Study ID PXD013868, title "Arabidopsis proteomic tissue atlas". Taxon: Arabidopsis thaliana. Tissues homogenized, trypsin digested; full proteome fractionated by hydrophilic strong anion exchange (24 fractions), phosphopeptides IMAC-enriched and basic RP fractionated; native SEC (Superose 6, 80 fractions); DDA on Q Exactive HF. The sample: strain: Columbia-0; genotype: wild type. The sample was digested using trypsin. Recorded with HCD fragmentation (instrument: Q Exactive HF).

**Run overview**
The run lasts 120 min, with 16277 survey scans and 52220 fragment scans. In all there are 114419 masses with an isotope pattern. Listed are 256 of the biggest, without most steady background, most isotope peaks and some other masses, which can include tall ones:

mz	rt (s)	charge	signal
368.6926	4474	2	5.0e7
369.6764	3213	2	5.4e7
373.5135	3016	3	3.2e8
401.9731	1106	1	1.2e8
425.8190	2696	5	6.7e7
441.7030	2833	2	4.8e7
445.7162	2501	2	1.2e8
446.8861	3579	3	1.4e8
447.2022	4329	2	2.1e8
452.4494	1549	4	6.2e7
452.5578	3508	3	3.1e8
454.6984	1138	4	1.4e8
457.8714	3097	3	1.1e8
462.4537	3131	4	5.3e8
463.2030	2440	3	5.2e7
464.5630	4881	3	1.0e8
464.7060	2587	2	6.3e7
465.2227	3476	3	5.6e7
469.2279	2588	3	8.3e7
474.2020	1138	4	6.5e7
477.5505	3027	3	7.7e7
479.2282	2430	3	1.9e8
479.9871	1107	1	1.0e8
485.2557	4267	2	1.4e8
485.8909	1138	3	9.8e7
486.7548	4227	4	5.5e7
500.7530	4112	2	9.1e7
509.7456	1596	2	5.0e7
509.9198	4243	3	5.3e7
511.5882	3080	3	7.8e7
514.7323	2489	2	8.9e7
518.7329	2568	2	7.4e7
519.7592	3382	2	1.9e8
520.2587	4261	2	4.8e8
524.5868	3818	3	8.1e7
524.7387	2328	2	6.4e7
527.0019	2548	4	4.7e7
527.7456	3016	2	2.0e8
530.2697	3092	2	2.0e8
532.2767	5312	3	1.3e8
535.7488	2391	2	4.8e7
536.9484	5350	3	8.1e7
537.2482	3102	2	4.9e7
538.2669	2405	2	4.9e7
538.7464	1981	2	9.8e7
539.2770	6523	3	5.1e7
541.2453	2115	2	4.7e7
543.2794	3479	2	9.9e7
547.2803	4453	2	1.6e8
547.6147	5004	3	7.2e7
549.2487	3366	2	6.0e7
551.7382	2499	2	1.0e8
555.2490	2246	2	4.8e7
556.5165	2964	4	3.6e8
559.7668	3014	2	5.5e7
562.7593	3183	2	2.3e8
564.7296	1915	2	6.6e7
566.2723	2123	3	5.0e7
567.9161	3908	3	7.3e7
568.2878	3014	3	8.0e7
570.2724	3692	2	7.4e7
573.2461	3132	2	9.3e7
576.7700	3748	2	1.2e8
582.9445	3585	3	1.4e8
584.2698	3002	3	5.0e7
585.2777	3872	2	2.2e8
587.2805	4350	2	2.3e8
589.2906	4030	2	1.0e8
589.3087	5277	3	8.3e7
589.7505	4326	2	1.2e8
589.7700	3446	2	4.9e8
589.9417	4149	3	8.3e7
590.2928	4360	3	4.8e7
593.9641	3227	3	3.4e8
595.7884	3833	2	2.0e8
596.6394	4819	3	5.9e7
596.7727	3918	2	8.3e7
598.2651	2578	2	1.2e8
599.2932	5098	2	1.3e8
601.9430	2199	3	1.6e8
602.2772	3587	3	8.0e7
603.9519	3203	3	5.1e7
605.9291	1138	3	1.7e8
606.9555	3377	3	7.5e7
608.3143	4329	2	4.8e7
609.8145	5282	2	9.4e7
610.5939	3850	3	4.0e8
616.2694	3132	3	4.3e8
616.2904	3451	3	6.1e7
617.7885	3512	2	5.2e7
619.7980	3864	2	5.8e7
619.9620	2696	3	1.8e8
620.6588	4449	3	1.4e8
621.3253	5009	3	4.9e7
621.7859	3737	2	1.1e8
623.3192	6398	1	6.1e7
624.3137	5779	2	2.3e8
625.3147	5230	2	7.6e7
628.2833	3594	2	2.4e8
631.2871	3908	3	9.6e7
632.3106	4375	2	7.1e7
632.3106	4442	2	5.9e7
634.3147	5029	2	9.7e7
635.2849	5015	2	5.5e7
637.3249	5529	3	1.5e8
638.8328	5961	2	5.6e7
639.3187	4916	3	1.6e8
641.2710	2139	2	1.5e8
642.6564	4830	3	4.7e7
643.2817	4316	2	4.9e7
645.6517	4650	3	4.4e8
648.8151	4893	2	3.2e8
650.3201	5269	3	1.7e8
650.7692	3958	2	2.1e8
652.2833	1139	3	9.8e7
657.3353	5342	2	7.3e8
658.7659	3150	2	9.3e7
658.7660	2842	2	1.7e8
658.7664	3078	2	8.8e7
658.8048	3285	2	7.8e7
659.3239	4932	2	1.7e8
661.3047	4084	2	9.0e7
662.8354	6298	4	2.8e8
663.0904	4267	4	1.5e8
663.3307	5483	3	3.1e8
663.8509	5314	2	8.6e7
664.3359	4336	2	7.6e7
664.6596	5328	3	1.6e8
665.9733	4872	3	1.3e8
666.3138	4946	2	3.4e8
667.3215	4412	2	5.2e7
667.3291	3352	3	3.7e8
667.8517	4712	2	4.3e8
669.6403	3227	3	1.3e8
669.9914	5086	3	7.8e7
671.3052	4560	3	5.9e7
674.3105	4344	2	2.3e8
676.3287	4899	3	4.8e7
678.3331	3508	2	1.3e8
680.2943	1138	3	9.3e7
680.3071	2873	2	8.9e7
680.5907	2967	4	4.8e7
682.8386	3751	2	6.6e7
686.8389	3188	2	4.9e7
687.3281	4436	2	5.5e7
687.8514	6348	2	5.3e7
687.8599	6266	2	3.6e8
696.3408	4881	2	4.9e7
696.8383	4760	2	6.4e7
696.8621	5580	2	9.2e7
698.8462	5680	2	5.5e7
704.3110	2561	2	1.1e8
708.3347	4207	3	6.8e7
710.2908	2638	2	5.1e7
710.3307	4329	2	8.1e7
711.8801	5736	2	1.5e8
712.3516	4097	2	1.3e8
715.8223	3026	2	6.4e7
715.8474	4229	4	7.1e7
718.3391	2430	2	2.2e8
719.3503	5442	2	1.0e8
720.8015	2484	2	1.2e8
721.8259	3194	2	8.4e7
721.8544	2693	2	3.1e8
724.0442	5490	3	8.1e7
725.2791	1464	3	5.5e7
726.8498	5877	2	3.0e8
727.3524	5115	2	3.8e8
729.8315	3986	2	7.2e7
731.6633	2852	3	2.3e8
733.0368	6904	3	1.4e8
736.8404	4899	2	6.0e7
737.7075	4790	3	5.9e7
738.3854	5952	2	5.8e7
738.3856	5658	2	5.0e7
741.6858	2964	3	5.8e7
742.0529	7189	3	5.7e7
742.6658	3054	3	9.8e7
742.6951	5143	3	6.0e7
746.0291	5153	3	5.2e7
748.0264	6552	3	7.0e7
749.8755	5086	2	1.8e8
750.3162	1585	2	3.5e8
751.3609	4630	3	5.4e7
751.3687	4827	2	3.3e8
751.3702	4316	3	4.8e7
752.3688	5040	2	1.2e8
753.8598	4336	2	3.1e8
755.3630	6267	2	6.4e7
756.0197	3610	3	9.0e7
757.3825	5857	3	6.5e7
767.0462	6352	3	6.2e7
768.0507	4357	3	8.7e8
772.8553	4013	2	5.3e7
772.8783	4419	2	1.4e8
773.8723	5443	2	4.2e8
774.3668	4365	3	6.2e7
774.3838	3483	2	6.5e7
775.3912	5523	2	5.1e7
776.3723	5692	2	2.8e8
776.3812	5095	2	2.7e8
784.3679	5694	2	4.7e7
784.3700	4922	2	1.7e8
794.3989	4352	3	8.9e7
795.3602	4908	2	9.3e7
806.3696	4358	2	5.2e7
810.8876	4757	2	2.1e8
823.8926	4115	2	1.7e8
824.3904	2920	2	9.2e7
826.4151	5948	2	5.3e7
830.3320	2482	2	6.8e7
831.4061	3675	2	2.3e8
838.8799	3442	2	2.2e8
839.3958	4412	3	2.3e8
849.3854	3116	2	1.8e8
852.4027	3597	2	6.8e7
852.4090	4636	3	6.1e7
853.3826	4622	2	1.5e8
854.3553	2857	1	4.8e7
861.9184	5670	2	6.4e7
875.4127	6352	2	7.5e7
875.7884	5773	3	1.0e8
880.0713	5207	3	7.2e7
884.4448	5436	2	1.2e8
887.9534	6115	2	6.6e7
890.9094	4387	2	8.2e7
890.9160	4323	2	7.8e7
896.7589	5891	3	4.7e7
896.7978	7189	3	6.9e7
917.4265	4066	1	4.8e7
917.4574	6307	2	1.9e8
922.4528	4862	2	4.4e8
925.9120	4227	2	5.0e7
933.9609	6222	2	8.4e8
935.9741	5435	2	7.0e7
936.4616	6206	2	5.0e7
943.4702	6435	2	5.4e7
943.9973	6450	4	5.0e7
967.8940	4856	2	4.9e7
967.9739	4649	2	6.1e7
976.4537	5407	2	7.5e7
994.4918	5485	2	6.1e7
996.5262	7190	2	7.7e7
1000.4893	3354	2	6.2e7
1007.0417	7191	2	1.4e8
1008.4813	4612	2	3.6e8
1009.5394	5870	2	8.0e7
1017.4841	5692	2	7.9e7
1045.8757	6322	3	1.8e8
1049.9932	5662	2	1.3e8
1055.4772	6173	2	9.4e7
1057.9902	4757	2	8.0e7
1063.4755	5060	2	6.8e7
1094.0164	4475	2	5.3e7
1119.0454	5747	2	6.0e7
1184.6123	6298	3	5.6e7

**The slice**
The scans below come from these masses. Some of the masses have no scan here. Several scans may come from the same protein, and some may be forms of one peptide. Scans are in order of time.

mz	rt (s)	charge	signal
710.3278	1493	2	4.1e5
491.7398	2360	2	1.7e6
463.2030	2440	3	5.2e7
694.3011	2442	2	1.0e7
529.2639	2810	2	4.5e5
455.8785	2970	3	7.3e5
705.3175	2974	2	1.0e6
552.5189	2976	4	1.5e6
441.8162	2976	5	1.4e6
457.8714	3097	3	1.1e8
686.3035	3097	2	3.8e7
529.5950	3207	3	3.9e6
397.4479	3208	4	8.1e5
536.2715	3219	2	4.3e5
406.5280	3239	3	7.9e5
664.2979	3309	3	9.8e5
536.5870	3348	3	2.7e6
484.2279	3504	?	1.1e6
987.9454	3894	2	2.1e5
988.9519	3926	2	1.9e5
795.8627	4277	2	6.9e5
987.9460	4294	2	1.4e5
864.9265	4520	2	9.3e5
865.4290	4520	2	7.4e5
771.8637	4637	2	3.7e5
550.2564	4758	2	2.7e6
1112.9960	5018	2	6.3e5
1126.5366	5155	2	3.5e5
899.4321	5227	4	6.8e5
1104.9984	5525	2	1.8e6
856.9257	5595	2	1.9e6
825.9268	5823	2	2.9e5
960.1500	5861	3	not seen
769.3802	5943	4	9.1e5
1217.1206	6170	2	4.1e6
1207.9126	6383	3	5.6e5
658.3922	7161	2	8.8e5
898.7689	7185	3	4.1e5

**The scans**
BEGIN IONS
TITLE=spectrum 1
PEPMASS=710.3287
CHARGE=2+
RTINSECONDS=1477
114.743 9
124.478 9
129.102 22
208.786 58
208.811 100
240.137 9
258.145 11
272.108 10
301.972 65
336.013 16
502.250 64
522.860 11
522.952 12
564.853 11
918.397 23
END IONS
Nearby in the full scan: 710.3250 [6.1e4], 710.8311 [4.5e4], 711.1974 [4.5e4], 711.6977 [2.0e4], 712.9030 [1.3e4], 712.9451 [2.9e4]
Rank 1: KETDSEEVPEEK (confidence 0.60)
From: BSD domain-containing protein (At1g03350, A0A178W020), if the peptide is right
Interpreted peaks: 129.10 y1-H2O, 240.14 b2-H2O, 258.15 b2, 502.25 y4, 918.40 b8

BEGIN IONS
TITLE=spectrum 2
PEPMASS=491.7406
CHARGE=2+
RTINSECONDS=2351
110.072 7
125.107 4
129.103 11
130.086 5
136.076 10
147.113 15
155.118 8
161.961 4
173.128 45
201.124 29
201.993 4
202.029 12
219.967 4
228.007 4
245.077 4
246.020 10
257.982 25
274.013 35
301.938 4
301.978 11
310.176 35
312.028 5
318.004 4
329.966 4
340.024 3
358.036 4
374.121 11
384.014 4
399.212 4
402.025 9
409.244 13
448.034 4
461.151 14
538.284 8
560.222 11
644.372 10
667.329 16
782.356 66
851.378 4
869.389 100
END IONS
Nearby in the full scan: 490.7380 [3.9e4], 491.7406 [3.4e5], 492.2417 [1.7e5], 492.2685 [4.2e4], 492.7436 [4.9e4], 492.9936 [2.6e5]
Rank 1: LSDEEVYK (confidence 0.99)
From: ABC transporter I family member 17 (ABCI17, Q9C9W0)
Interpreted peaks: 129.10 y1-H2O, 130.09 y1-NH3, 136.08 imm(Y), 147.11 y1, 173.13 a2, 201.12 b2, 245.08 internal DE, 310.18 y2, 374.12 internal DEE, 409.24 y3, 461.15 internal SDEE, 538.28 y4, 667.33 y5, 782.36 y6, 851.38 y7-H2O, 869.39 y7

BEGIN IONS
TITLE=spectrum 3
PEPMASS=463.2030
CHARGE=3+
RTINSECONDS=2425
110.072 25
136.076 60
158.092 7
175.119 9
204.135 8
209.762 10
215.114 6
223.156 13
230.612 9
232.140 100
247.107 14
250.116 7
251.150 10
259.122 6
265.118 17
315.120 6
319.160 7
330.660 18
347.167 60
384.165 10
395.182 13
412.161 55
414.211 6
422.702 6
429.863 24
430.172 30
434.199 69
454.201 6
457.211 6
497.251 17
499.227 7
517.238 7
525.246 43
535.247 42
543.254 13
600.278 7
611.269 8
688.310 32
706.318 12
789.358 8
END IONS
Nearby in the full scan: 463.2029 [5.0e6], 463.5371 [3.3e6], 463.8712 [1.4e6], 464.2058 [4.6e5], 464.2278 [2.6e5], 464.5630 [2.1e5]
Rank 1: EYHIYM(+15.99)TSDGR (confidence 0.99)
From: Aspartate aminotransferase 3, chloroplastic (ASP3, P46644)
Interpreted peaks: 110.07 imm(H), 136.08 imm(Y), 158.09 y1-NH3, 175.12 y1, 215.11 y2-NH3, 223.16 internal HI-CO, 232.14 y2, 251.15 internal HI, 259.12 y5-H2O++, 265.12 a2, 347.17 y3, 412.16 b3-H2O, 414.21 internal YHI, 430.17 b3, 434.20 y4, 517.24 y5-H2O, 525.25 b4-H2O, 535.25 y5, 543.25 b4, 688.31 b5-H2O, 706.32 b5, 789.36 b6-CH4SO

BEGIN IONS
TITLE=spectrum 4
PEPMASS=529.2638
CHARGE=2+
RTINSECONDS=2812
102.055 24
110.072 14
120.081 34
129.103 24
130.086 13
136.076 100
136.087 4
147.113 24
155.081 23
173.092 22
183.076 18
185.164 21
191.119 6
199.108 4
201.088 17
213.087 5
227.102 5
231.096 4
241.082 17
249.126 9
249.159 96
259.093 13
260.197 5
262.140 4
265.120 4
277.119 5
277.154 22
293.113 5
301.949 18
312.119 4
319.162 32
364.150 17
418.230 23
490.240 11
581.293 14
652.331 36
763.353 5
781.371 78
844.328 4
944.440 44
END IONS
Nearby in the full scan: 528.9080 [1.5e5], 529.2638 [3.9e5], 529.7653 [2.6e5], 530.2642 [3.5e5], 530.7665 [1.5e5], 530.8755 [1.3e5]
Rank 1: IYEAYVGDK (confidence 0.99)
From: Serine aminopeptidase S33 domain-containing protein (Q9LUH4)
Interpreted peaks: 102.06 imm(E), 129.10 y1-H2O, 130.09 y1-NH3, 136.08 imm(Y), 147.11 y1, 173.09 internal EA-CO, 183.08 internal EA-H2O, 201.09 internal EA, 249.16 a2, 262.14 y2, 265.12 internal YE-CO, 277.15 b2, 293.11 internal YE, 319.16 y3, 364.15 internal YEA, 418.23 y4, 581.29 y5, 652.33 y6, 781.37 y7, 944.44 y8

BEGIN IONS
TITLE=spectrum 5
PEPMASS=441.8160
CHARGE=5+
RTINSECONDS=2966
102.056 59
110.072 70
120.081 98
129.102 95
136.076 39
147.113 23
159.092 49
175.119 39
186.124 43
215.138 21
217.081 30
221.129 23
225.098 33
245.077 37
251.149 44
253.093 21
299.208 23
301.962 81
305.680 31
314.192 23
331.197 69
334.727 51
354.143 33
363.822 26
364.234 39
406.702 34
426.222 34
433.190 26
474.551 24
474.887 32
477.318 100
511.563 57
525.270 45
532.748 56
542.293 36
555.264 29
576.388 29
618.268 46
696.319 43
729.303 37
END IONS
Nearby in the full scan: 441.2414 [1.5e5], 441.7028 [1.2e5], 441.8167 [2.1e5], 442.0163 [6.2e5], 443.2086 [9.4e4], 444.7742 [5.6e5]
Rank 1: GKIENLEDELHDEKENHR (confidence 0.99)
From: Filament-like plant protein 4 (FPP4, Q0WSY2)
Interpreted peaks: 102.06 imm(E), 110.07 imm(H), 175.12 y1, 186.12 b2, 299.21 b3, 406.70 y6++, 426.22 y3, 474.55 y11+++, 474.89 y11+++ 13C, 525.27 b5-NH3, 532.75 y8++, 542.29 b5, 555.26 y4

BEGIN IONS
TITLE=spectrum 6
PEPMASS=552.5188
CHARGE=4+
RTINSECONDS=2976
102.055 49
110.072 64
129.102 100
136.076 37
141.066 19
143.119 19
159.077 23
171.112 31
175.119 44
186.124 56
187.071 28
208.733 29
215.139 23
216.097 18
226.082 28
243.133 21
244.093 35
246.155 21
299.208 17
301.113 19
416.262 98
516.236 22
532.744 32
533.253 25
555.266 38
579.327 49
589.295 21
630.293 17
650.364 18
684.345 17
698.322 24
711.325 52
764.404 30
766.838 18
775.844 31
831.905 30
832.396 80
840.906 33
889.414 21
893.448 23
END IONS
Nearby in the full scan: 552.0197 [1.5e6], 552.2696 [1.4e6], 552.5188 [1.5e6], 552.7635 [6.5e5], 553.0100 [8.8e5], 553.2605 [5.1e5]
Rank 1: GKIENLEDELHDEKENHR selected as M+2 (confidence 0.95)
From: Filament-like plant protein 4 (FPP4, Q0WSY2)
Interpreted peaks: 102.06 imm(E), 110.07 imm(H), 175.12 y1, 186.12 b2, 299.21 b3, 532.74 y8++, 555.27 y4, 589.30 y9++, 711.33 y11++, 766.84 y12-H2O++, 775.84 y12++, 832.40 y13++, 889.41 y14++

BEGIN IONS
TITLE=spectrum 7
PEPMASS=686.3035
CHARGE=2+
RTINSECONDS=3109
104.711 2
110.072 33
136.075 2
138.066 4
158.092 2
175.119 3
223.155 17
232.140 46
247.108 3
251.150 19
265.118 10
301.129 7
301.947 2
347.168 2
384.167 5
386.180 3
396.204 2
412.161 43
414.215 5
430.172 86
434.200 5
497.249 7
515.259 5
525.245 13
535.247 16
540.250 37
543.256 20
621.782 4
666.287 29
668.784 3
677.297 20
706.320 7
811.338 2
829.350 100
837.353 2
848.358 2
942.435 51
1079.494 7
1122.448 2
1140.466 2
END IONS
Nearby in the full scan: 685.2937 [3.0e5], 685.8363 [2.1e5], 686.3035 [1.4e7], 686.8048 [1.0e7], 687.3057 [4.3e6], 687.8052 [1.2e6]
Compared with scan 3, this peptide measures about 15.99 Da lighter. Shared peaks include scan 3's b3, b4, b5, y1, y2, y3, y4 and y5.
Rank 1: EYHIYMTSDGR (confidence 0.99)
From: Aspartate aminotransferase 3, chloroplastic (ASP3, P46644)
Interpreted peaks: 110.07 imm(H), 136.08 imm(Y), 158.09 y1-NH3, 175.12 y1, 223.16 internal HI-CO, 232.14 y2, 251.15 internal HI, 265.12 a2, 301.13 internal YH, 347.17 y3, 412.16 b3-H2O, 414.22 internal YHI, 430.17 b3, 434.20 y4, 515.26 a4, 525.25 b4-H2O, 535.25 y5, 540.25 y9++, 543.26 b4, 621.78 y10++, 666.29 y6, 677.30 p-H2O++, 706.32 b5, 811.34 y7-H2O, 829.35 y7, 837.35 b6, 942.44 y8, 1079.49 y9, 1122.45 b9-H2O, 1140.47 b9

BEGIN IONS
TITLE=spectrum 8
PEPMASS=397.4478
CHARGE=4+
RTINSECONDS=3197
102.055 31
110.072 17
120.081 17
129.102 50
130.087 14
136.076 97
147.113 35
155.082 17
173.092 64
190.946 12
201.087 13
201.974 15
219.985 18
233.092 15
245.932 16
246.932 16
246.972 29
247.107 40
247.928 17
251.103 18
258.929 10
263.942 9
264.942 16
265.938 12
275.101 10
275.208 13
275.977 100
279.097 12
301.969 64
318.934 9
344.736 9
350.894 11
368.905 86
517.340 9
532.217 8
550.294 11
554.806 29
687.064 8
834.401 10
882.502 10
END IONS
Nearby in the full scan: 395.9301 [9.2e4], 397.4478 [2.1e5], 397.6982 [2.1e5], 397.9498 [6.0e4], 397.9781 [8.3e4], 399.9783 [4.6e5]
Rank 1: AEYDPEHDLLEKK (confidence 0.99)
From: Serine aminopeptidase S33 domain-containing protein (Q9LUH4)
Interpreted peaks: 102.06 imm(E), 110.07 imm(H), 129.10 y1-H2O, 130.09 y1-NH3, 136.08 imm(Y), 147.11 y1, 173.09 a2, 201.09 b2, 275.21 y2, 517.34 y4, 554.81 y9++, 882.50 y7

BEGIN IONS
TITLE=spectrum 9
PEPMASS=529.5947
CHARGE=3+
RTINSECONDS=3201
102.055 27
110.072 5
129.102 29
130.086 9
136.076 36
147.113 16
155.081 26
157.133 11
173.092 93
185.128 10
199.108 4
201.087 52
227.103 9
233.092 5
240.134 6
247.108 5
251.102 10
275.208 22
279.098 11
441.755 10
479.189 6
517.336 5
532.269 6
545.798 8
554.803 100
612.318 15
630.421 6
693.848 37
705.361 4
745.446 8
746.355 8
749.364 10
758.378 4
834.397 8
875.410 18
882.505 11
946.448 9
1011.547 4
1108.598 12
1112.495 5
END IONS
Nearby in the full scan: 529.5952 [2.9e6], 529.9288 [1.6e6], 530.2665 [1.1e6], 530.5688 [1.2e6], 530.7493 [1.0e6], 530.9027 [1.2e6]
Same neutral mass as scan 8, at another charge and at about the same time. Recurring here: that scan's b2, y1, y2, y4, y7 and y9++.
Rank 1: AEYDPEHDLLEKK (confidence 0.99)
From: Serine aminopeptidase S33 domain-containing protein (Q9LUH4)
Interpreted peaks: 102.06 imm(E), 110.07 imm(H), 129.10 y1-H2O, 130.09 y1-NH3, 136.08 imm(Y), 147.11 y1, 173.09 a2, 199.11 internal PE-CO, 201.09 b2, 227.10 internal PE, 251.10 internal YD-CO, 275.21 y2, 279.10 internal YD, 441.76 y7++, 479.19 internal DPEH, 517.34 y4, 545.80 y9-H2O++, 554.80 y9++, 612.32 y10++, 630.42 y5, 693.85 y11++, 705.36 internal PEHDLL, 745.45 y6, 749.36 y12-H2O++, 882.51 y7, 1011.55 y8, 1108.60 y9

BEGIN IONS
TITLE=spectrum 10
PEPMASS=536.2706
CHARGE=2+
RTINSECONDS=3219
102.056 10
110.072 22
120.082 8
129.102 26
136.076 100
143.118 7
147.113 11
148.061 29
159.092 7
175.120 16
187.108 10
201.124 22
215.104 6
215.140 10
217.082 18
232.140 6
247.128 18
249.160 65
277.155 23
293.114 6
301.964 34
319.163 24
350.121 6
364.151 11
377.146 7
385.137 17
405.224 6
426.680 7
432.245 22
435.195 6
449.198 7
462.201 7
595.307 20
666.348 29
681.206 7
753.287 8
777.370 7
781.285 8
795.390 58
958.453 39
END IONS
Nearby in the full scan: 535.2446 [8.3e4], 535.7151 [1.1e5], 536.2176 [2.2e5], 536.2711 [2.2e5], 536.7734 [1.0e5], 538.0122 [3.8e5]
Rank 1: IYEAYIGDK (confidence 0.99)
From: a variant or close relative of Serine aminopeptidase S33 domain-containing protein (Q9LUH4)
Interpreted peaks: 102.06 imm(E), 129.10 y1-H2O, 136.08 imm(Y), 147.11 y1, 249.16 a2, 277.16 b2, 293.11 internal YE, 319.16 y3, 364.15 internal YEA, 432.25 y4, 595.31 y5, 666.35 y6, 777.37 y7-H2O, 795.39 y7, 958.45 y8

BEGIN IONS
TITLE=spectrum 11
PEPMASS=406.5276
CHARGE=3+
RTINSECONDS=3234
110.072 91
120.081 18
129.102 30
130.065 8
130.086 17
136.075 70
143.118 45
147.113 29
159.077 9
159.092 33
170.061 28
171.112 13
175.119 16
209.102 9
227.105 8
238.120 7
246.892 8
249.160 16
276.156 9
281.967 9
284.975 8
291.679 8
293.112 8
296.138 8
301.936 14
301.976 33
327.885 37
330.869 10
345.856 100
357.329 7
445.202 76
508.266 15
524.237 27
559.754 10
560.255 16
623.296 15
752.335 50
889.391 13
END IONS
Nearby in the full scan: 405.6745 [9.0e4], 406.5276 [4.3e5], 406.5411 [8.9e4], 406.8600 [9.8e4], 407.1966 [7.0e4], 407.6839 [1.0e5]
Rank 1: VASAHEDFWR (confidence 0.99)
From: F-box/LRR-repeat protein 15 (FBL15, Q9SMY8)
Interpreted peaks: 110.07 imm(H), 120.08 imm(F), 143.12 a2, 159.08 internal AS, 159.09 imm(W), 171.11 b2, 175.12 y1, 209.10 internal AH, 296.14 internal SAH, 445.20 y6++, 508.27 y3, 524.24 y8++, 559.75 y9++, 623.30 y4, 752.34 y5, 889.39 y6

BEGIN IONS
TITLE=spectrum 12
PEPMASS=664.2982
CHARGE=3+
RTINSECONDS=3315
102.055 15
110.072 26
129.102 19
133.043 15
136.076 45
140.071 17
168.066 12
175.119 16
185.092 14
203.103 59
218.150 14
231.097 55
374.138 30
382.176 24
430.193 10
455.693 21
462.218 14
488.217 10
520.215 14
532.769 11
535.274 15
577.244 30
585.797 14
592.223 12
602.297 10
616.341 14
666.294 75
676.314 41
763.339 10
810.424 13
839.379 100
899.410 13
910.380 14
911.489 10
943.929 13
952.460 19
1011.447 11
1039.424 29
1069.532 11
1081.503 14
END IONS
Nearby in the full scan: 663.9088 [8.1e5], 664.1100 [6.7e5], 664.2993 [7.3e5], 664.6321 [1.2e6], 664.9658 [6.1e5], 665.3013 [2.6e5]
Rank 1: KFM(+15.99)QDPM(+15.99)EIYVDDEAK (confidence 0.99)
From: DEAD-box ATP-dependent RNA helicase 56 (RH56, Q9LFN6)
Interpreted peaks: 102.06 imm(E), 129.10 y1-H2O, 136.08 imm(Y), 203.10 b3-H2O++, 218.15 y2, 374.14 internal PM(+15.99)E, 382.18 b6++, 455.69 b7++, 462.22 y4, 520.22 b8++, 577.24 y5, 602.30 b5-CH4SO, 666.29 b5, 676.31 y6, 763.34 b6, 839.38 y7, 910.38 b7, 952.46 y8, 1039.42 b8, 1081.50 y9

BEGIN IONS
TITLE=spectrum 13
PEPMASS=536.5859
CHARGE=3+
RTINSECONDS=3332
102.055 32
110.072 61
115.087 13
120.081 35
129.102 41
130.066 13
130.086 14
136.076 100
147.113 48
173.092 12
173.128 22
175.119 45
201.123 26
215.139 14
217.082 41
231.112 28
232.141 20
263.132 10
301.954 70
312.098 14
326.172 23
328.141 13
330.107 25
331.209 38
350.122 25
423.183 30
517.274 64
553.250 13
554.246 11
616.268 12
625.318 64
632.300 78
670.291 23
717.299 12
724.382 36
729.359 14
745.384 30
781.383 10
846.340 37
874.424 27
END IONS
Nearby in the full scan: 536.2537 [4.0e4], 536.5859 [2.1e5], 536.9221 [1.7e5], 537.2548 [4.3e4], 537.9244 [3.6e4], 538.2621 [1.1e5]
Rank 1: QFASHYEIDGEVGR (confidence 0.99)
From: CDPK-related kinase 1 (CRK1, O80673) (or a close relative)
Interpreted peaks: 102.06 imm(E), 110.07 imm(H), 120.08 imm(F), 136.08 imm(Y), 175.12 y1, 232.14 y2, 331.21 y3, 423.18 b7-H2O++, 517.27 y5, 553.25 b5-H2O, 632.30 y6, 717.30 b6-NH3, 745.38 y7, 846.34 b7-NH3, 874.42 y8

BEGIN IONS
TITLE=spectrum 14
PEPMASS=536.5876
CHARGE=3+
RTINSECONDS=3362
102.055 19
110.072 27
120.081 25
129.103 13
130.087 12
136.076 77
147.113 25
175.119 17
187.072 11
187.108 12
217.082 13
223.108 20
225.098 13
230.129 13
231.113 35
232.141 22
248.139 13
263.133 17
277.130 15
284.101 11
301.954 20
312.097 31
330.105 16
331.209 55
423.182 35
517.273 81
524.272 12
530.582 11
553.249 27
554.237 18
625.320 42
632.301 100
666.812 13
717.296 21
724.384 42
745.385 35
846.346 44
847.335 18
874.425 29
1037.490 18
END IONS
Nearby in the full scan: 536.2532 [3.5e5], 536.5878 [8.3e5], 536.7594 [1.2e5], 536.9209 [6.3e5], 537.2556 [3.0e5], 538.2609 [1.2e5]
Same precursor as scan 13. Recurring here: scan 13's y1, y2, y3, y5, y6, y7 and y8.
Rank 1: QFASHYEIDGEVGR (confidence 0.99)
From: CDPK-related kinase 1 (CRK1, O80673) (or a close relative)
Interpreted peaks: 102.06 imm(E), 110.07 imm(H), 120.08 imm(F), 136.08 imm(Y), 175.12 y1, 187.07 internal GE, 225.10 internal SH, 232.14 y2, 248.14 a2, 277.13 b5-H2O++, 331.21 y3, 423.18 b7-H2O++, 517.27 y5, 530.58 p-H2O+++, 553.25 b5-H2O, 554.24 b5-NH3, 632.30 y6, 666.81 y12++, 717.30 b6-NH3, 745.39 y7, 846.35 b7-NH3, 874.43 y8, 1037.49 y9

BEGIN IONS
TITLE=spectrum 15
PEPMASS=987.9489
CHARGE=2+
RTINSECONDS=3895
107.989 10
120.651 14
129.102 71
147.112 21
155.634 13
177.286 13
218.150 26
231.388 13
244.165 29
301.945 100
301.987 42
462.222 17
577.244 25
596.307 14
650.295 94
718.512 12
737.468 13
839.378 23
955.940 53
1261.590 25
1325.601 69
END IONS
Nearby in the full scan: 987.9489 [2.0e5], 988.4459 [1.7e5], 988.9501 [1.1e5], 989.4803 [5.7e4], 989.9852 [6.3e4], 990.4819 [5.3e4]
Against scan 12, this peptide measures about 15.99 Da lighter. Recurring here: scan 12's y2, y4, y5 and y7. Moved by the same mass: that scan's b5 to 650.30.
Rank 1: KFMQDPM(+15.99)EIYVDDEAK (confidence 0.90)
From: DEAD-box ATP-dependent RNA helicase 56 (RH56, Q9LFN6)
Interpreted peaks: 129.10 y1-H2O, 147.11 y1, 218.15 y2, 462.22 y4, 577.24 y5, 650.30 b5, 839.38 y7, 955.94 p-CH4SO++, 1261.59 y11-CH4SO, 1325.60 y11

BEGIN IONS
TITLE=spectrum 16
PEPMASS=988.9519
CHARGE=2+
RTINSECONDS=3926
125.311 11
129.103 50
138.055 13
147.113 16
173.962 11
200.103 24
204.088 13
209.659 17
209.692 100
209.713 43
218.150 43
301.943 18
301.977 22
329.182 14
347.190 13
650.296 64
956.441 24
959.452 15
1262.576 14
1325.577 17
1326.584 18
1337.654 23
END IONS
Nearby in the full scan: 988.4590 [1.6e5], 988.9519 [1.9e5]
Rank 1: KFMQDPM(+15.99)EIYVDDEAK selected as M+2 (confidence 0.90)
From: DEAD-box ATP-dependent RNA helicase 56 (RH56, Q9LFN6)
Interpreted peaks: 129.10 y1-H2O, 147.11 y1, 218.15 y2, 329.18 y3-H2O, 347.19 y3, 650.30 b5, 1325.58 y11, 1326.58 y11 13C

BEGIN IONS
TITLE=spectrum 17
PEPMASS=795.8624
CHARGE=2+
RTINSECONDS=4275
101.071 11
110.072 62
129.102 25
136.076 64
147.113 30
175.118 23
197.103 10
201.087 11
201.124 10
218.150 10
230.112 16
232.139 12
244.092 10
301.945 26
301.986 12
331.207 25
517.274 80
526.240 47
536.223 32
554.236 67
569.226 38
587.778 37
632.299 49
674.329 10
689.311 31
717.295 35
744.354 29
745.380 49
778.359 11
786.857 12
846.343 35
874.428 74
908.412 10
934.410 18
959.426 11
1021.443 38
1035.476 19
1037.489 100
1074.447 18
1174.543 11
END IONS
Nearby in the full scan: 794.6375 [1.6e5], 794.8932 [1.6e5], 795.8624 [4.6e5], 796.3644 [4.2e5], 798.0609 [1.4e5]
Against scan 13, this peptide measures about 17.03 Da lighter. Recurring here: scan 13's y1, y2, y3, y5, y6, y7 and y8.
Rank 1: (-17.03)-QFASHYEIDGEVGR (confidence 0.99)
From: CDPK-related kinase 1 (CRK1, O80673) (or a close relative)
Interpreted peaks: 101.07 imm(Q), 110.07 imm(H), 136.08 imm(Y), 175.12 y1, 232.14 y2, 331.21 y3, 517.27 y5, 526.24 a5, 536.22 b5-H2O, 554.24 b5, 587.78 y10++, 632.30 y6, 717.30 b6, 745.38 y7, 786.86 p-H2O++, 846.34 b7, 874.43 y8, 959.43 b8, 1037.49 y9, 1074.45 b9, 1174.54 y10

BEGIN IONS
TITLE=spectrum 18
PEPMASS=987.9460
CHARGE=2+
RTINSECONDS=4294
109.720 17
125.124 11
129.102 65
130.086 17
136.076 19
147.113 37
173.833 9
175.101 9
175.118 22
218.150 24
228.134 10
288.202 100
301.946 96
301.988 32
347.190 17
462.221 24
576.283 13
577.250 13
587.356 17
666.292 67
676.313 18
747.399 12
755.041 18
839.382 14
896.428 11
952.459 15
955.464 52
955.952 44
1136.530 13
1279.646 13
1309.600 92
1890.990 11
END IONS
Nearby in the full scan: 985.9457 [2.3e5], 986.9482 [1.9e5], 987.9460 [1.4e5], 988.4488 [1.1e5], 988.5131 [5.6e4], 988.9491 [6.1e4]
The same precursor as scan 15, but 7 min later. A modification may sit on another residue here, which would move the fragments between the two sites. Recurring here: that scan's y1, y2, y4, y5 and y7.
Rank 1: KFM(+15.99)QDPMEIYVDDEAK (confidence 0.99)
From: DEAD-box ATP-dependent RNA helicase 56 (RH56, Q9LFN6)
Interpreted peaks: 129.10 y1-H2O, 130.09 y1-NH3, 136.08 imm(Y), 147.11 y1, 218.15 y2, 347.19 y3, 462.22 y4, 577.25 y5, 666.29 b5, 676.31 y6, 839.38 y7, 952.46 y8, 955.95 p-CH4SO++, 1136.53 b9, 1309.60 y11

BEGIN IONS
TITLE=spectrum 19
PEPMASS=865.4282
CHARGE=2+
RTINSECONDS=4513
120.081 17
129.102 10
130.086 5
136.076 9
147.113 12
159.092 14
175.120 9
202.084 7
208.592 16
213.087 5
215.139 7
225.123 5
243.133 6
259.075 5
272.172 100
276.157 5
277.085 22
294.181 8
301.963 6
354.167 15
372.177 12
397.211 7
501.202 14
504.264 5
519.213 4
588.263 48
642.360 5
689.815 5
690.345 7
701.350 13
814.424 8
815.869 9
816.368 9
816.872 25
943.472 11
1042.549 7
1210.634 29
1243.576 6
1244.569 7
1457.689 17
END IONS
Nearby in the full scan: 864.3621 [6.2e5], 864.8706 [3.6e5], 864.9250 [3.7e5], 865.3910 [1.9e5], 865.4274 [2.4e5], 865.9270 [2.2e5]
Rank 1: ELEM(+15.99)PAVEILPDNDK selected as M+1 (confidence 0.99)
From: AT-rich interactive domain-containing protein 3 (ARID3, Q940Y3)
Interpreted peaks: 129.10 y1-H2O, 130.09 y1-NH3, 147.11 y1, 215.14 a2, 225.12 b2-H2O, 243.13 b2, 354.17 b3-H2O, 372.18 b3, 397.21 internal PAVE, 501.20 b4-H2O, 519.21 b4, 588.26 y5, 701.35 y6, 814.42 y7, 943.47 y8, 1042.55 y9, 1210.63 y11

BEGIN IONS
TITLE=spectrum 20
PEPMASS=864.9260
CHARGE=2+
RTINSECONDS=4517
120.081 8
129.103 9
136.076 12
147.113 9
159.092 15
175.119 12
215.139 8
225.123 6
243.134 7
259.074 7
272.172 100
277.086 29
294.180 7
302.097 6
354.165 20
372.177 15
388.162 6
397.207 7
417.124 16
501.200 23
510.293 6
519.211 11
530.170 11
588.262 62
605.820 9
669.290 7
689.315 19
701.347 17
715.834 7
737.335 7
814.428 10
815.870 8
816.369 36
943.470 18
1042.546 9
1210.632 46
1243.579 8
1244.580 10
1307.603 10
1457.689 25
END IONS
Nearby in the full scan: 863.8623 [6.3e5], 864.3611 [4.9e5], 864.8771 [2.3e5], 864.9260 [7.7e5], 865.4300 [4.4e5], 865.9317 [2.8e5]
Rank 1: ELEM(+15.99)PAVEILPDNDK (confidence 0.99)
From: AT-rich interactive domain-containing protein 3 (ARID3, Q940Y3)
Interpreted peaks: 129.10 y1-H2O, 147.11 y1, 215.14 a2, 225.12 b2-H2O, 243.13 b2, 259.07 internal EM(+15.99)-H2O, 277.09 internal EM(+15.99), 354.17 b3-H2O, 372.18 b3, 397.21 internal PAVE, 501.20 b4-H2O, 510.29 internal PAVEI, 519.21 b4, 588.26 y5, 605.82 y11++, 669.29 b6-H2O, 701.35 y6, 814.43 y7, 943.47 y8, 1042.55 y9, 1210.63 y11

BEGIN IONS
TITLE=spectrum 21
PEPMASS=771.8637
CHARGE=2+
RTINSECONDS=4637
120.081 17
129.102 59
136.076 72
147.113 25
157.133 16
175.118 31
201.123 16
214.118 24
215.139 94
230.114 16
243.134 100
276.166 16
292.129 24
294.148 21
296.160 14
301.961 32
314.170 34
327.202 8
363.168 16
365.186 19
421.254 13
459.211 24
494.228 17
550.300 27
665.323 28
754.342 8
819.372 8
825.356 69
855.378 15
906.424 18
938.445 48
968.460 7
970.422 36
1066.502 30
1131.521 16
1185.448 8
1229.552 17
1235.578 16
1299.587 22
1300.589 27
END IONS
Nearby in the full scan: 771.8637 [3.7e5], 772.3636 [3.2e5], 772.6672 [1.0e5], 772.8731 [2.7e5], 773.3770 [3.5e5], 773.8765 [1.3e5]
Rank 1: ELAYQIC(+57.02)N(+0.98)EFVR (confidence 0.99)
From: DEAD-box ATP-dependent RNA helicase 56 (RH56, Q9LFN6)
Interpreted peaks: 120.08 imm(F), 136.08 imm(Y), 175.12 y1, 215.14 a2, 243.13 b2, 292.13 internal YQ, 296.16 b3-H2O, 314.17 b3, 363.17 internal AYQ, 421.25 y3, 550.30 y4, 665.32 y5, 825.36 y6, 938.45 y7, 1066.50 y8, 1229.55 y9, 1300.59 y10

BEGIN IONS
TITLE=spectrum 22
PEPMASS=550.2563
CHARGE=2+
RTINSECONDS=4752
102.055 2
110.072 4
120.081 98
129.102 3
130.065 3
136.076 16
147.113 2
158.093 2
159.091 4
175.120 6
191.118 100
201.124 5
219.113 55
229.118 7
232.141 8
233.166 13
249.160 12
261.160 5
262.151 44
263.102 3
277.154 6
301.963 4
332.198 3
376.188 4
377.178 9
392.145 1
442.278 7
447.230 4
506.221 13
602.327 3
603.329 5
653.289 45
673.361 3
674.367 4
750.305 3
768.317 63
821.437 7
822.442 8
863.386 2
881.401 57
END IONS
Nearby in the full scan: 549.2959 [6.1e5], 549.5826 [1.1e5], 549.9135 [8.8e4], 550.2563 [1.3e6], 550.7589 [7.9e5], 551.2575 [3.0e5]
Rank 1: AFLDFEDSR (confidence 0.99)
From: Serine/arginine-rich splicing factor RSZ22A (RSZ22A, Q9SJA6)
Interpreted peaks: 102.06 imm(E), 120.08 imm(F), 158.09 y1-NH3, 175.12 y1, 191.12 a2, 201.12 internal LD-CO, 219.11 b2, 229.12 internal LD, 233.17 internal FL-CO, 261.16 internal FL, 262.15 y2, 263.10 internal DF, 332.20 b3, 376.19 internal FLD, 377.18 y3, 392.15 internal DFE, 506.22 y4, 653.29 y5, 750.31 y6-H2O, 768.32 y6, 863.39 y7-H2O, 881.40 y7

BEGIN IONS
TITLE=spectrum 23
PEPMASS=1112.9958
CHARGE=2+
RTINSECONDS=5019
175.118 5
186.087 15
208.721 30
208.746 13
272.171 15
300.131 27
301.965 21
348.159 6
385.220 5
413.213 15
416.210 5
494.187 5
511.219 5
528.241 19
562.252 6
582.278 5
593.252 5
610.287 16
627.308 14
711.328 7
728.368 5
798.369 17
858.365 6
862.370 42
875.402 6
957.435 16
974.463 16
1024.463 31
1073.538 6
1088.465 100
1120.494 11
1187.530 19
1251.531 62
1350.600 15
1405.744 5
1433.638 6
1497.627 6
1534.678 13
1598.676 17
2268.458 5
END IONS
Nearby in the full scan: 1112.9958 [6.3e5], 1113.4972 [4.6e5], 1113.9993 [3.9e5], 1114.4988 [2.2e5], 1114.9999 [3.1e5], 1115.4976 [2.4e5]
Rank 1: ANNLDVTM(+15.99)VYPEPWC(+57.02)M(+15.99)PR (confidence 0.99)
From: Monodehydroascorbate reductase 2 (MDAR2, Q93WJ8)
Interpreted peaks: 175.12 y1, 186.09 b2, 272.17 y2, 300.13 b3, 348.16 internal VTM(+15.99), 385.22 a4, 413.21 b4, 511.22 b5-NH3, 528.24 b5, 610.29 b6-NH3, 627.31 b6, 711.33 b7-NH3, 728.37 b7, 798.37 y6-CH4SO, 858.37 b8-NH3, 862.37 y6, 875.40 b8, 957.44 b9-NH3, 974.46 b9, 1024.46 y8-CH4SO, 1088.47 y8, 1120.49 b10-NH3, 1187.53 y9-CH4SO, 1251.53 y9, 1350.60 y10, 1433.64 y11-CH4SO, 1497.63 y11, 1534.68 y12-CH4SO, 1598.68 y12

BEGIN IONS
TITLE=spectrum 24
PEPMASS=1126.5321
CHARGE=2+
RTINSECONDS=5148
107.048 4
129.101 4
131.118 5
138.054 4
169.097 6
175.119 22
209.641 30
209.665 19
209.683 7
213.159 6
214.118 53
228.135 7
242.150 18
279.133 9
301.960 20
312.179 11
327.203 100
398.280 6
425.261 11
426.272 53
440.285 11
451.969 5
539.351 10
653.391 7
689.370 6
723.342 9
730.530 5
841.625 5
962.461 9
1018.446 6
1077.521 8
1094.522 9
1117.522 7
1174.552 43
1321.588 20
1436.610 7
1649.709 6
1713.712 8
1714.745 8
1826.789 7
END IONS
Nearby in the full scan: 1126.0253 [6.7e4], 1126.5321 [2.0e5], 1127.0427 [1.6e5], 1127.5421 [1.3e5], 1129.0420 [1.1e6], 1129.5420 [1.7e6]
Rank 1: VNIVINYDM(+15.99)PDSADTYLHR (confidence 0.99)
From: DEAD-box ATP-dependent RNA helicase 56 (RH56, Q9LFN6) (or a close relative)
Interpreted peaks: 175.12 y1, 213.16 internal IV, 214.12 b2, 228.14 internal NI, 312.18 y2, 327.20 b3, 425.26 y3, 426.27 b4, 440.29 internal NIVI, 539.35 b5, 653.39 b6, 689.37 y5, 962.46 y8, 1117.52 p-H2O++, 1174.55 y10, 1321.59 y11, 1436.61 y12, 1649.71 y14-CH4SO, 1713.71 y14, 1826.79 y15

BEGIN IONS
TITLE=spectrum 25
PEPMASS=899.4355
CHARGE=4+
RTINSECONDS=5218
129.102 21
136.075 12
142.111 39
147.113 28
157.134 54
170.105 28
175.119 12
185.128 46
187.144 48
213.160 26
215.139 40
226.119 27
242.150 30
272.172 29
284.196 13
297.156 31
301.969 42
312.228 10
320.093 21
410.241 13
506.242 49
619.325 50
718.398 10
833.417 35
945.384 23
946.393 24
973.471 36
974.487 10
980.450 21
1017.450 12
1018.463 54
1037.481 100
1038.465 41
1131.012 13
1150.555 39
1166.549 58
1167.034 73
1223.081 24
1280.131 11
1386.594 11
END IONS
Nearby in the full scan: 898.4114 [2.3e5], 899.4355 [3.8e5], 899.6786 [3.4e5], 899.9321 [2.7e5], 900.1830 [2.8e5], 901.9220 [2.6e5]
Rank 1: AIVDSGFEHPSEVQHEC(+57.02)IPQAILGM(+15.99)DVIC(+57.02)QAK (confidence 0.90)
From: DEAD-box ATP-dependent RNA helicase 56 (RH56, Q9LFN6)
Interpreted peaks: 129.10 y1-H2O, 147.11 y1, 157.13 a2, 185.13 b2, 213.16 internal IV, 226.12 internal PQ, 284.20 b3, 297.16 internal PQA, 320.09 internal GM(+15.99)D, 410.24 internal IPQA, 506.24 y4, 619.33 y5, 718.40 y6, 833.42 y7, 980.45 y8, 1018.46 b18++, 1037.48 y9, 1131.01 b20++, 1150.56 y10, 1166.55 b21++, 1223.08 b22++

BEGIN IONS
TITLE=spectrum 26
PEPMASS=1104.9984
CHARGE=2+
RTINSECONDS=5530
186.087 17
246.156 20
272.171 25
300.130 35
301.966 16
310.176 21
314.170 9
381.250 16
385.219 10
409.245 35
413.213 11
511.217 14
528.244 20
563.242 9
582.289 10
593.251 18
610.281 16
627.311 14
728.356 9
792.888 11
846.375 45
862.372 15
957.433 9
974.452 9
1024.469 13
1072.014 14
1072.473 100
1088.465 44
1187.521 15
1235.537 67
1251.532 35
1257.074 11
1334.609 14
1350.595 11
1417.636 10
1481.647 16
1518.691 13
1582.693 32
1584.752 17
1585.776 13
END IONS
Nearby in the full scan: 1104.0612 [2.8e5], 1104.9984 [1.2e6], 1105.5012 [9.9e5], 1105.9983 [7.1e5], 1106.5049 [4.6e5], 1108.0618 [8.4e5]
Compared with scan 23, this peptide measures about 15.99 Da lighter. Shared peaks include that scan's b2, b3, b4, b5, b6, b7, b9 and y2. Shifted by that mass: that scan's y6 to 846.38, y8 to 1072.47, y9 to 1235.54, y10 to 1334.61, y11 to 1481.65.
Rank 1: ANNLDVTM(+15.99)VYPEPWC(+57.02)MPR (confidence 0.99)
From: Monodehydroascorbate reductase 2 (MDAR2, Q93WJ8)
Interpreted peaks: 186.09 b2, 272.17 y2, 300.13 b3, 385.22 a4, 413.21 b4, 511.22 b5-NH3, 528.24 b5, 563.24 y4, 610.28 b6-NH3, 627.31 b6, 728.36 b7, 846.38 y6, 957.43 b9-NH3, 974.45 b9, 1072.47 y8, 1235.54 y9, 1334.61 y10, 1417.64 y11-CH4SO, 1481.65 y11, 1518.69 y12-CH4SO, 1582.69 y12

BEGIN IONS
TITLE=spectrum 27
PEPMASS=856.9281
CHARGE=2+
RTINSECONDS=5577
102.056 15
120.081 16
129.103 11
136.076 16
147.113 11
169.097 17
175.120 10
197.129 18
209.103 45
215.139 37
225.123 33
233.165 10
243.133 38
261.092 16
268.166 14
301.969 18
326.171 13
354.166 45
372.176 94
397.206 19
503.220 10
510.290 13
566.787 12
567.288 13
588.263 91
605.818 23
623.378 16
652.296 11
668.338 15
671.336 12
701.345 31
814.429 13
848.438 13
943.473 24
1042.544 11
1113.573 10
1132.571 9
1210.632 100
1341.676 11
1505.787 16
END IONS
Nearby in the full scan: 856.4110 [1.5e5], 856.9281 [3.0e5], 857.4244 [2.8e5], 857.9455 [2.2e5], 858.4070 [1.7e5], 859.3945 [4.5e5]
Against scan 20, this peptide measures about 16.00 Da lighter. The peaks in common include scan 20's y1, y5, y6, y7, y8, y9, y11 and y11++. Moved by the same mass: that scan's b4 to 503.22.
Rank 1: ELEMPAVEILPDNDK (confidence 0.99)
From: AT-rich interactive domain-containing protein 3 (ARID3, Q940Y3)
Interpreted peaks: 102.06 a1, 129.10 y1-H2O, 147.11 y1, 169.10 internal PA, 215.14 a2, 225.12 b2-H2O, 243.13 b2, 261.09 internal EM, 268.17 internal PAV, 326.17 internal LPD, 354.17 b3-H2O, 372.18 b3, 397.21 internal PAVE, 503.22 b4, 510.29 internal PAVEI, 588.26 y5, 605.82 y11++, 623.38 internal PAVEIL, 671.34 y12++, 701.35 y6, 814.43 y7, 943.47 y8, 1042.54 y9, 1113.57 y10, 1210.63 y11, 1341.68 y12

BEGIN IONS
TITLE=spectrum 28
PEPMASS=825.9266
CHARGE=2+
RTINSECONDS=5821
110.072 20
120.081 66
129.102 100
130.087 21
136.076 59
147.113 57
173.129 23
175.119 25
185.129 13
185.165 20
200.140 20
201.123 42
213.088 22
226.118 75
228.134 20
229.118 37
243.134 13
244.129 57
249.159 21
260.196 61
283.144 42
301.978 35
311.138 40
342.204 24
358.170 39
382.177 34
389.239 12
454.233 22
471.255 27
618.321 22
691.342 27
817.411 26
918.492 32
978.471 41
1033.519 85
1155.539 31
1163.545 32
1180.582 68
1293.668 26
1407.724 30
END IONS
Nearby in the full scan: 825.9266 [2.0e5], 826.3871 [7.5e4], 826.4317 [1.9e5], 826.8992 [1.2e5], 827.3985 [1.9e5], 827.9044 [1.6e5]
Rank 1: DKNLFN(+0.98)EWTLELK (confidence 0.98)
From: Aspartate aminotransferase 3, chloroplastic (ASP3, P46644)
Interpreted peaks: 120.08 imm(F), 129.10 y1-H2O, 130.09 y1-NH3, 147.11 y1, 200.14 internal NL-CO, 226.12 b2-H2O, 228.13 internal NL, 243.13 internal LE, 244.13 b2, 260.20 y2, 358.17 b3, 389.24 y3, 454.23 b4-NH3, 471.26 b4, 618.32 b5, 817.41 p-NH3++, 918.49 y7, 1033.52 y8, 1180.58 y9, 1293.67 y10, 1407.72 y11

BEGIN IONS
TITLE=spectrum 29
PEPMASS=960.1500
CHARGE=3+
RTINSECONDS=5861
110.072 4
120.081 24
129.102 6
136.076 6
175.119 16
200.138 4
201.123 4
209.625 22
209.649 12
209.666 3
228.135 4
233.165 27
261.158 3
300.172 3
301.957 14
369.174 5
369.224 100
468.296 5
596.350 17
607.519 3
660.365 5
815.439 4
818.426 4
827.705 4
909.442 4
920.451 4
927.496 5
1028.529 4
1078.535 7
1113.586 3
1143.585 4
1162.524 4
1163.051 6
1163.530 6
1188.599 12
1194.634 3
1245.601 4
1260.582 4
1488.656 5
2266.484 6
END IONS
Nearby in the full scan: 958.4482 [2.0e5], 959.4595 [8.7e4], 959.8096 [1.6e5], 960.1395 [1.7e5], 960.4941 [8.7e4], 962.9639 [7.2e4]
Rank 1: none found

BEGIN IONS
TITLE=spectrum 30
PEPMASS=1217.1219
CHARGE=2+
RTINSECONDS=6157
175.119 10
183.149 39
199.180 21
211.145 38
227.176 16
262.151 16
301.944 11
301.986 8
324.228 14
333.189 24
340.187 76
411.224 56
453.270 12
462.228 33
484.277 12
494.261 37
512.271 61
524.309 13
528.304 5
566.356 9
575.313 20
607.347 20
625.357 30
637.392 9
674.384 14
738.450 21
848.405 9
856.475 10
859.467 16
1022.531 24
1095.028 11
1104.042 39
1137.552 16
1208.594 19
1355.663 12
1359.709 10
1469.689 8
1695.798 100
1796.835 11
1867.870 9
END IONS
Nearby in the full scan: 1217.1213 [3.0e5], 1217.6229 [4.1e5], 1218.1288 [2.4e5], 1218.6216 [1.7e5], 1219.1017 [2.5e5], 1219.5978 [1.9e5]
Rank 1: LIPIEATPENFADYGQVIEASR (confidence 0.99)
From: Ureidoglycolate hydrolase (At2g35820, A0A1P8B223)
Interpreted peaks: 175.12 y1, 183.15 internal IP-CO, 199.18 a2, 211.15 internal IP, 227.18 b2, 262.15 y2, 324.23 b3, 333.19 y3, 340.19 internal PIE, 411.22 internal PIEA, 453.27 internal IPIE, 462.23 y4, 512.27 internal PIEAT, 566.36 b5, 575.31 y5, 637.39 b6, 674.38 y6, 848.41 y15++, 859.47 y8, 1022.53 y9, 1095.03 y20-H2O++, 1104.04 y20++, 1137.55 y10, 1208.59 y11, 1355.66 y12, 1469.69 y13, 1695.80 y15, 1796.84 y16, 1867.87 y17

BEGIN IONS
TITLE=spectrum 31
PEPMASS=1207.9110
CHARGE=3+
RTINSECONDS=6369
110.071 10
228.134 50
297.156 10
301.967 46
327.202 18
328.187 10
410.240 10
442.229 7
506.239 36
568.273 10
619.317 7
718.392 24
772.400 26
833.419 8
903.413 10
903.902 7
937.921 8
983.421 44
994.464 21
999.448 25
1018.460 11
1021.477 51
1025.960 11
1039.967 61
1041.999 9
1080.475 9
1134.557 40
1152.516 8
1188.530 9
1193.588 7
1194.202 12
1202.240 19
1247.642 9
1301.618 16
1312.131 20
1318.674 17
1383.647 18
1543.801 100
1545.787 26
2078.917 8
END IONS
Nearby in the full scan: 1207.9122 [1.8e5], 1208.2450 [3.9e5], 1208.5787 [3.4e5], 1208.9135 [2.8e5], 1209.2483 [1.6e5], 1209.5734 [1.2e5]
Against scan 25, the neutral mass is about 27.00 Da heavier. Shared peaks include that scan's y4, y5, y6 and y7.
Rank 1: (+43.01)-AIVDSGFEHPSEVQHEC(+57.02)IPQAILGMDVIC(+57.02)QAK (confidence 0.85)
From: DEAD-box ATP-dependent RNA helicase 56 (RH56, Q9LFN6)
Interpreted peaks: 110.07 imm(H), 228.13 b2, 297.16 internal PQA, 327.20 b3, 328.19 internal IVD, 410.24 internal IPQA, 442.23 b4, 506.24 y4, 568.27 b6-H2O, 619.32 y5, 718.39 y6, 772.40 y14++, 833.42 y7, 903.41 b16++, 983.42 b17++, 999.45 b9, 1021.48 y9, 1039.97 b18++, 1042.00 y18++, 1134.56 y10, 1152.52 b20++, 1202.24 p-NH3+++, 1247.64 y11, 1312.13 y23++, 1318.67 y12, 1543.80 y14, 2078.92 b18

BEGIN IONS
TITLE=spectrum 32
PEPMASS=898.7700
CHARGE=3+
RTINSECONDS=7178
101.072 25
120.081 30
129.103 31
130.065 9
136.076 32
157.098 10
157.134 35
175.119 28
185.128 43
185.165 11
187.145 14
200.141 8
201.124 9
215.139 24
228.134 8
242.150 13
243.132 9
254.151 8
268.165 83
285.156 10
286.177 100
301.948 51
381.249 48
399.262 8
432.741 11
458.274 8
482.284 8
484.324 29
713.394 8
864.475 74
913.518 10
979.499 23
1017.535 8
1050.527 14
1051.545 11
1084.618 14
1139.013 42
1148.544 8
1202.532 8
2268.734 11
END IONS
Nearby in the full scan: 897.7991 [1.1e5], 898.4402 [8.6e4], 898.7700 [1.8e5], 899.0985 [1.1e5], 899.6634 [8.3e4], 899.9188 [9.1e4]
Rank 1: unassigned

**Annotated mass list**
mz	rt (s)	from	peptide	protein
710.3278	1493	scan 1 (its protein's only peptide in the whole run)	KETDSEEVPEEK (uncertain)	BSD domain-containing protein (A0A178W020), if the peptide is right (rests on one peptide)
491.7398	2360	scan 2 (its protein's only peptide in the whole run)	LSDEEVYK	ABCI17 (rests on one peptide)
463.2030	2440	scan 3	EYHIYM(+15.99)TSDGR	ASP3
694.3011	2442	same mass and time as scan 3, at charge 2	EYHIYM(+15.99)TSDGR	ASP3
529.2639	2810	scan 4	IYEAYVGDK	Serine aminopeptidase S33 domain-containing protein (Q9LUH4)
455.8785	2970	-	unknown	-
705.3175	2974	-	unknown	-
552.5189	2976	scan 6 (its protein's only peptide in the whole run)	GKIENLEDELHDEKENHR selected as M+2	FPP4 (rests on one peptide)
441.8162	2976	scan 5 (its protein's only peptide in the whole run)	GKIENLEDELHDEKENHR	FPP4 (rests on one peptide)
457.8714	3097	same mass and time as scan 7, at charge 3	EYHIYMTSDGR	ASP3
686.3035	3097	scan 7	EYHIYMTSDGR	ASP3
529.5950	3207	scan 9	AEYDPEHDLLEKK	Serine aminopeptidase S33 domain-containing protein (Q9LUH4)
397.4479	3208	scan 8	AEYDPEHDLLEKK	Serine aminopeptidase S33 domain-containing protein (Q9LUH4)
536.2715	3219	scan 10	IYEAYIGDK	a variant or close relative of Serine aminopeptidase S33 domain-containing protein (Q9LUH4)
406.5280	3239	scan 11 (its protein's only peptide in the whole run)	VASAHEDFWR	FBL15 (rests on one peptide)
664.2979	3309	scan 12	KFM(+15.99)QDPM(+15.99)EIYVDDEAK	RH56
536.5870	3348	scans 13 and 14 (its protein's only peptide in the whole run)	QFASHYEIDGEVGR	CRK1 (or a close relative) (rests on one peptide)
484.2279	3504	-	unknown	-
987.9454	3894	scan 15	KFMQDPM(+15.99)EIYVDDEAK	RH56
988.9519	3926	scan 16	KFMQDPM(+15.99)EIYVDDEAK selected as M+2	RH56
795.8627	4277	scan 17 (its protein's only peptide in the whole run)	(-17.03)-QFASHYEIDGEVGR	CRK1 (or a close relative) (rests on one peptide)
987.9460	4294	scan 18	KFM(+15.99)QDPMEIYVDDEAK	RH56
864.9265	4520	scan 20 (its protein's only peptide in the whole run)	ELEM(+15.99)PAVEILPDNDK	ARID3 (rests on one peptide)
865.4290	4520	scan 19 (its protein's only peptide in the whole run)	ELEM(+15.99)PAVEILPDNDK selected as M+1	ARID3 (rests on one peptide)
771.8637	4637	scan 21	ELAYQIC(+57.02)N(+0.98)EFVR	RH56
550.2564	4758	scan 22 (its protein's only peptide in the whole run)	AFLDFEDSR	RSZ22A (rests on one peptide)
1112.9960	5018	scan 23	ANNLDVTM(+15.99)VYPEPWC(+57.02)M(+15.99)PR	MDAR2
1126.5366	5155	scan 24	VNIVINYDM(+15.99)PDSADTYLHR	RH56 (or a close relative)
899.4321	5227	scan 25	AIVDSGFEHPSEVQHEC(+57.02)IPQAILGM(+15.99)DVIC(+57.02)QAK	RH56
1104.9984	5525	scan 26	ANNLDVTM(+15.99)VYPEPWC(+57.02)MPR	MDAR2
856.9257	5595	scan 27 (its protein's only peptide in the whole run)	ELEMPAVEILPDNDK	ARID3 (rests on one peptide)
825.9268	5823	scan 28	DKNLFN(+0.98)EWTLELK	ASP3
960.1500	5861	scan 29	unknown	-
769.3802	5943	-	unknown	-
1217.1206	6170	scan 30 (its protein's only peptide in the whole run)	LIPIEATPENFADYGQVIEASR	Ureidoglycolate hydrolase (A0A1P8B223) (rests on one peptide)
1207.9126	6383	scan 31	(+43.01)-AIVDSGFEHPSEVQHEC(+57.02)IPQAILGMDVIC(+57.02)QAK	RH56
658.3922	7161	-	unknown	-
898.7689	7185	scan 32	unknown	-

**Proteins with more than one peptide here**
- Scans 3, 7 and 28: 2 peptides of Aspartate aminotransferase 3, chloroplastic (ASP3, P46644). These scans cover residues 349-361 and 413-423 of its 449 residues.
- Scans 4, 8, 9 and 10: 3 peptides of Serine aminopeptidase S33 domain-containing protein (Q9LUH4) or of its close relatives.
- Scans 12, 15, 16, 18, 21, 24, 25 and 31: 4 peptides of DEAD-box ATP-dependent RNA helicase 56 (RH56, Q9LFN6). These scans cover residues 60-91, 125-136, 242-257 and 357-375 of its 427 residues. 1 of the peptides could also come from a close relative.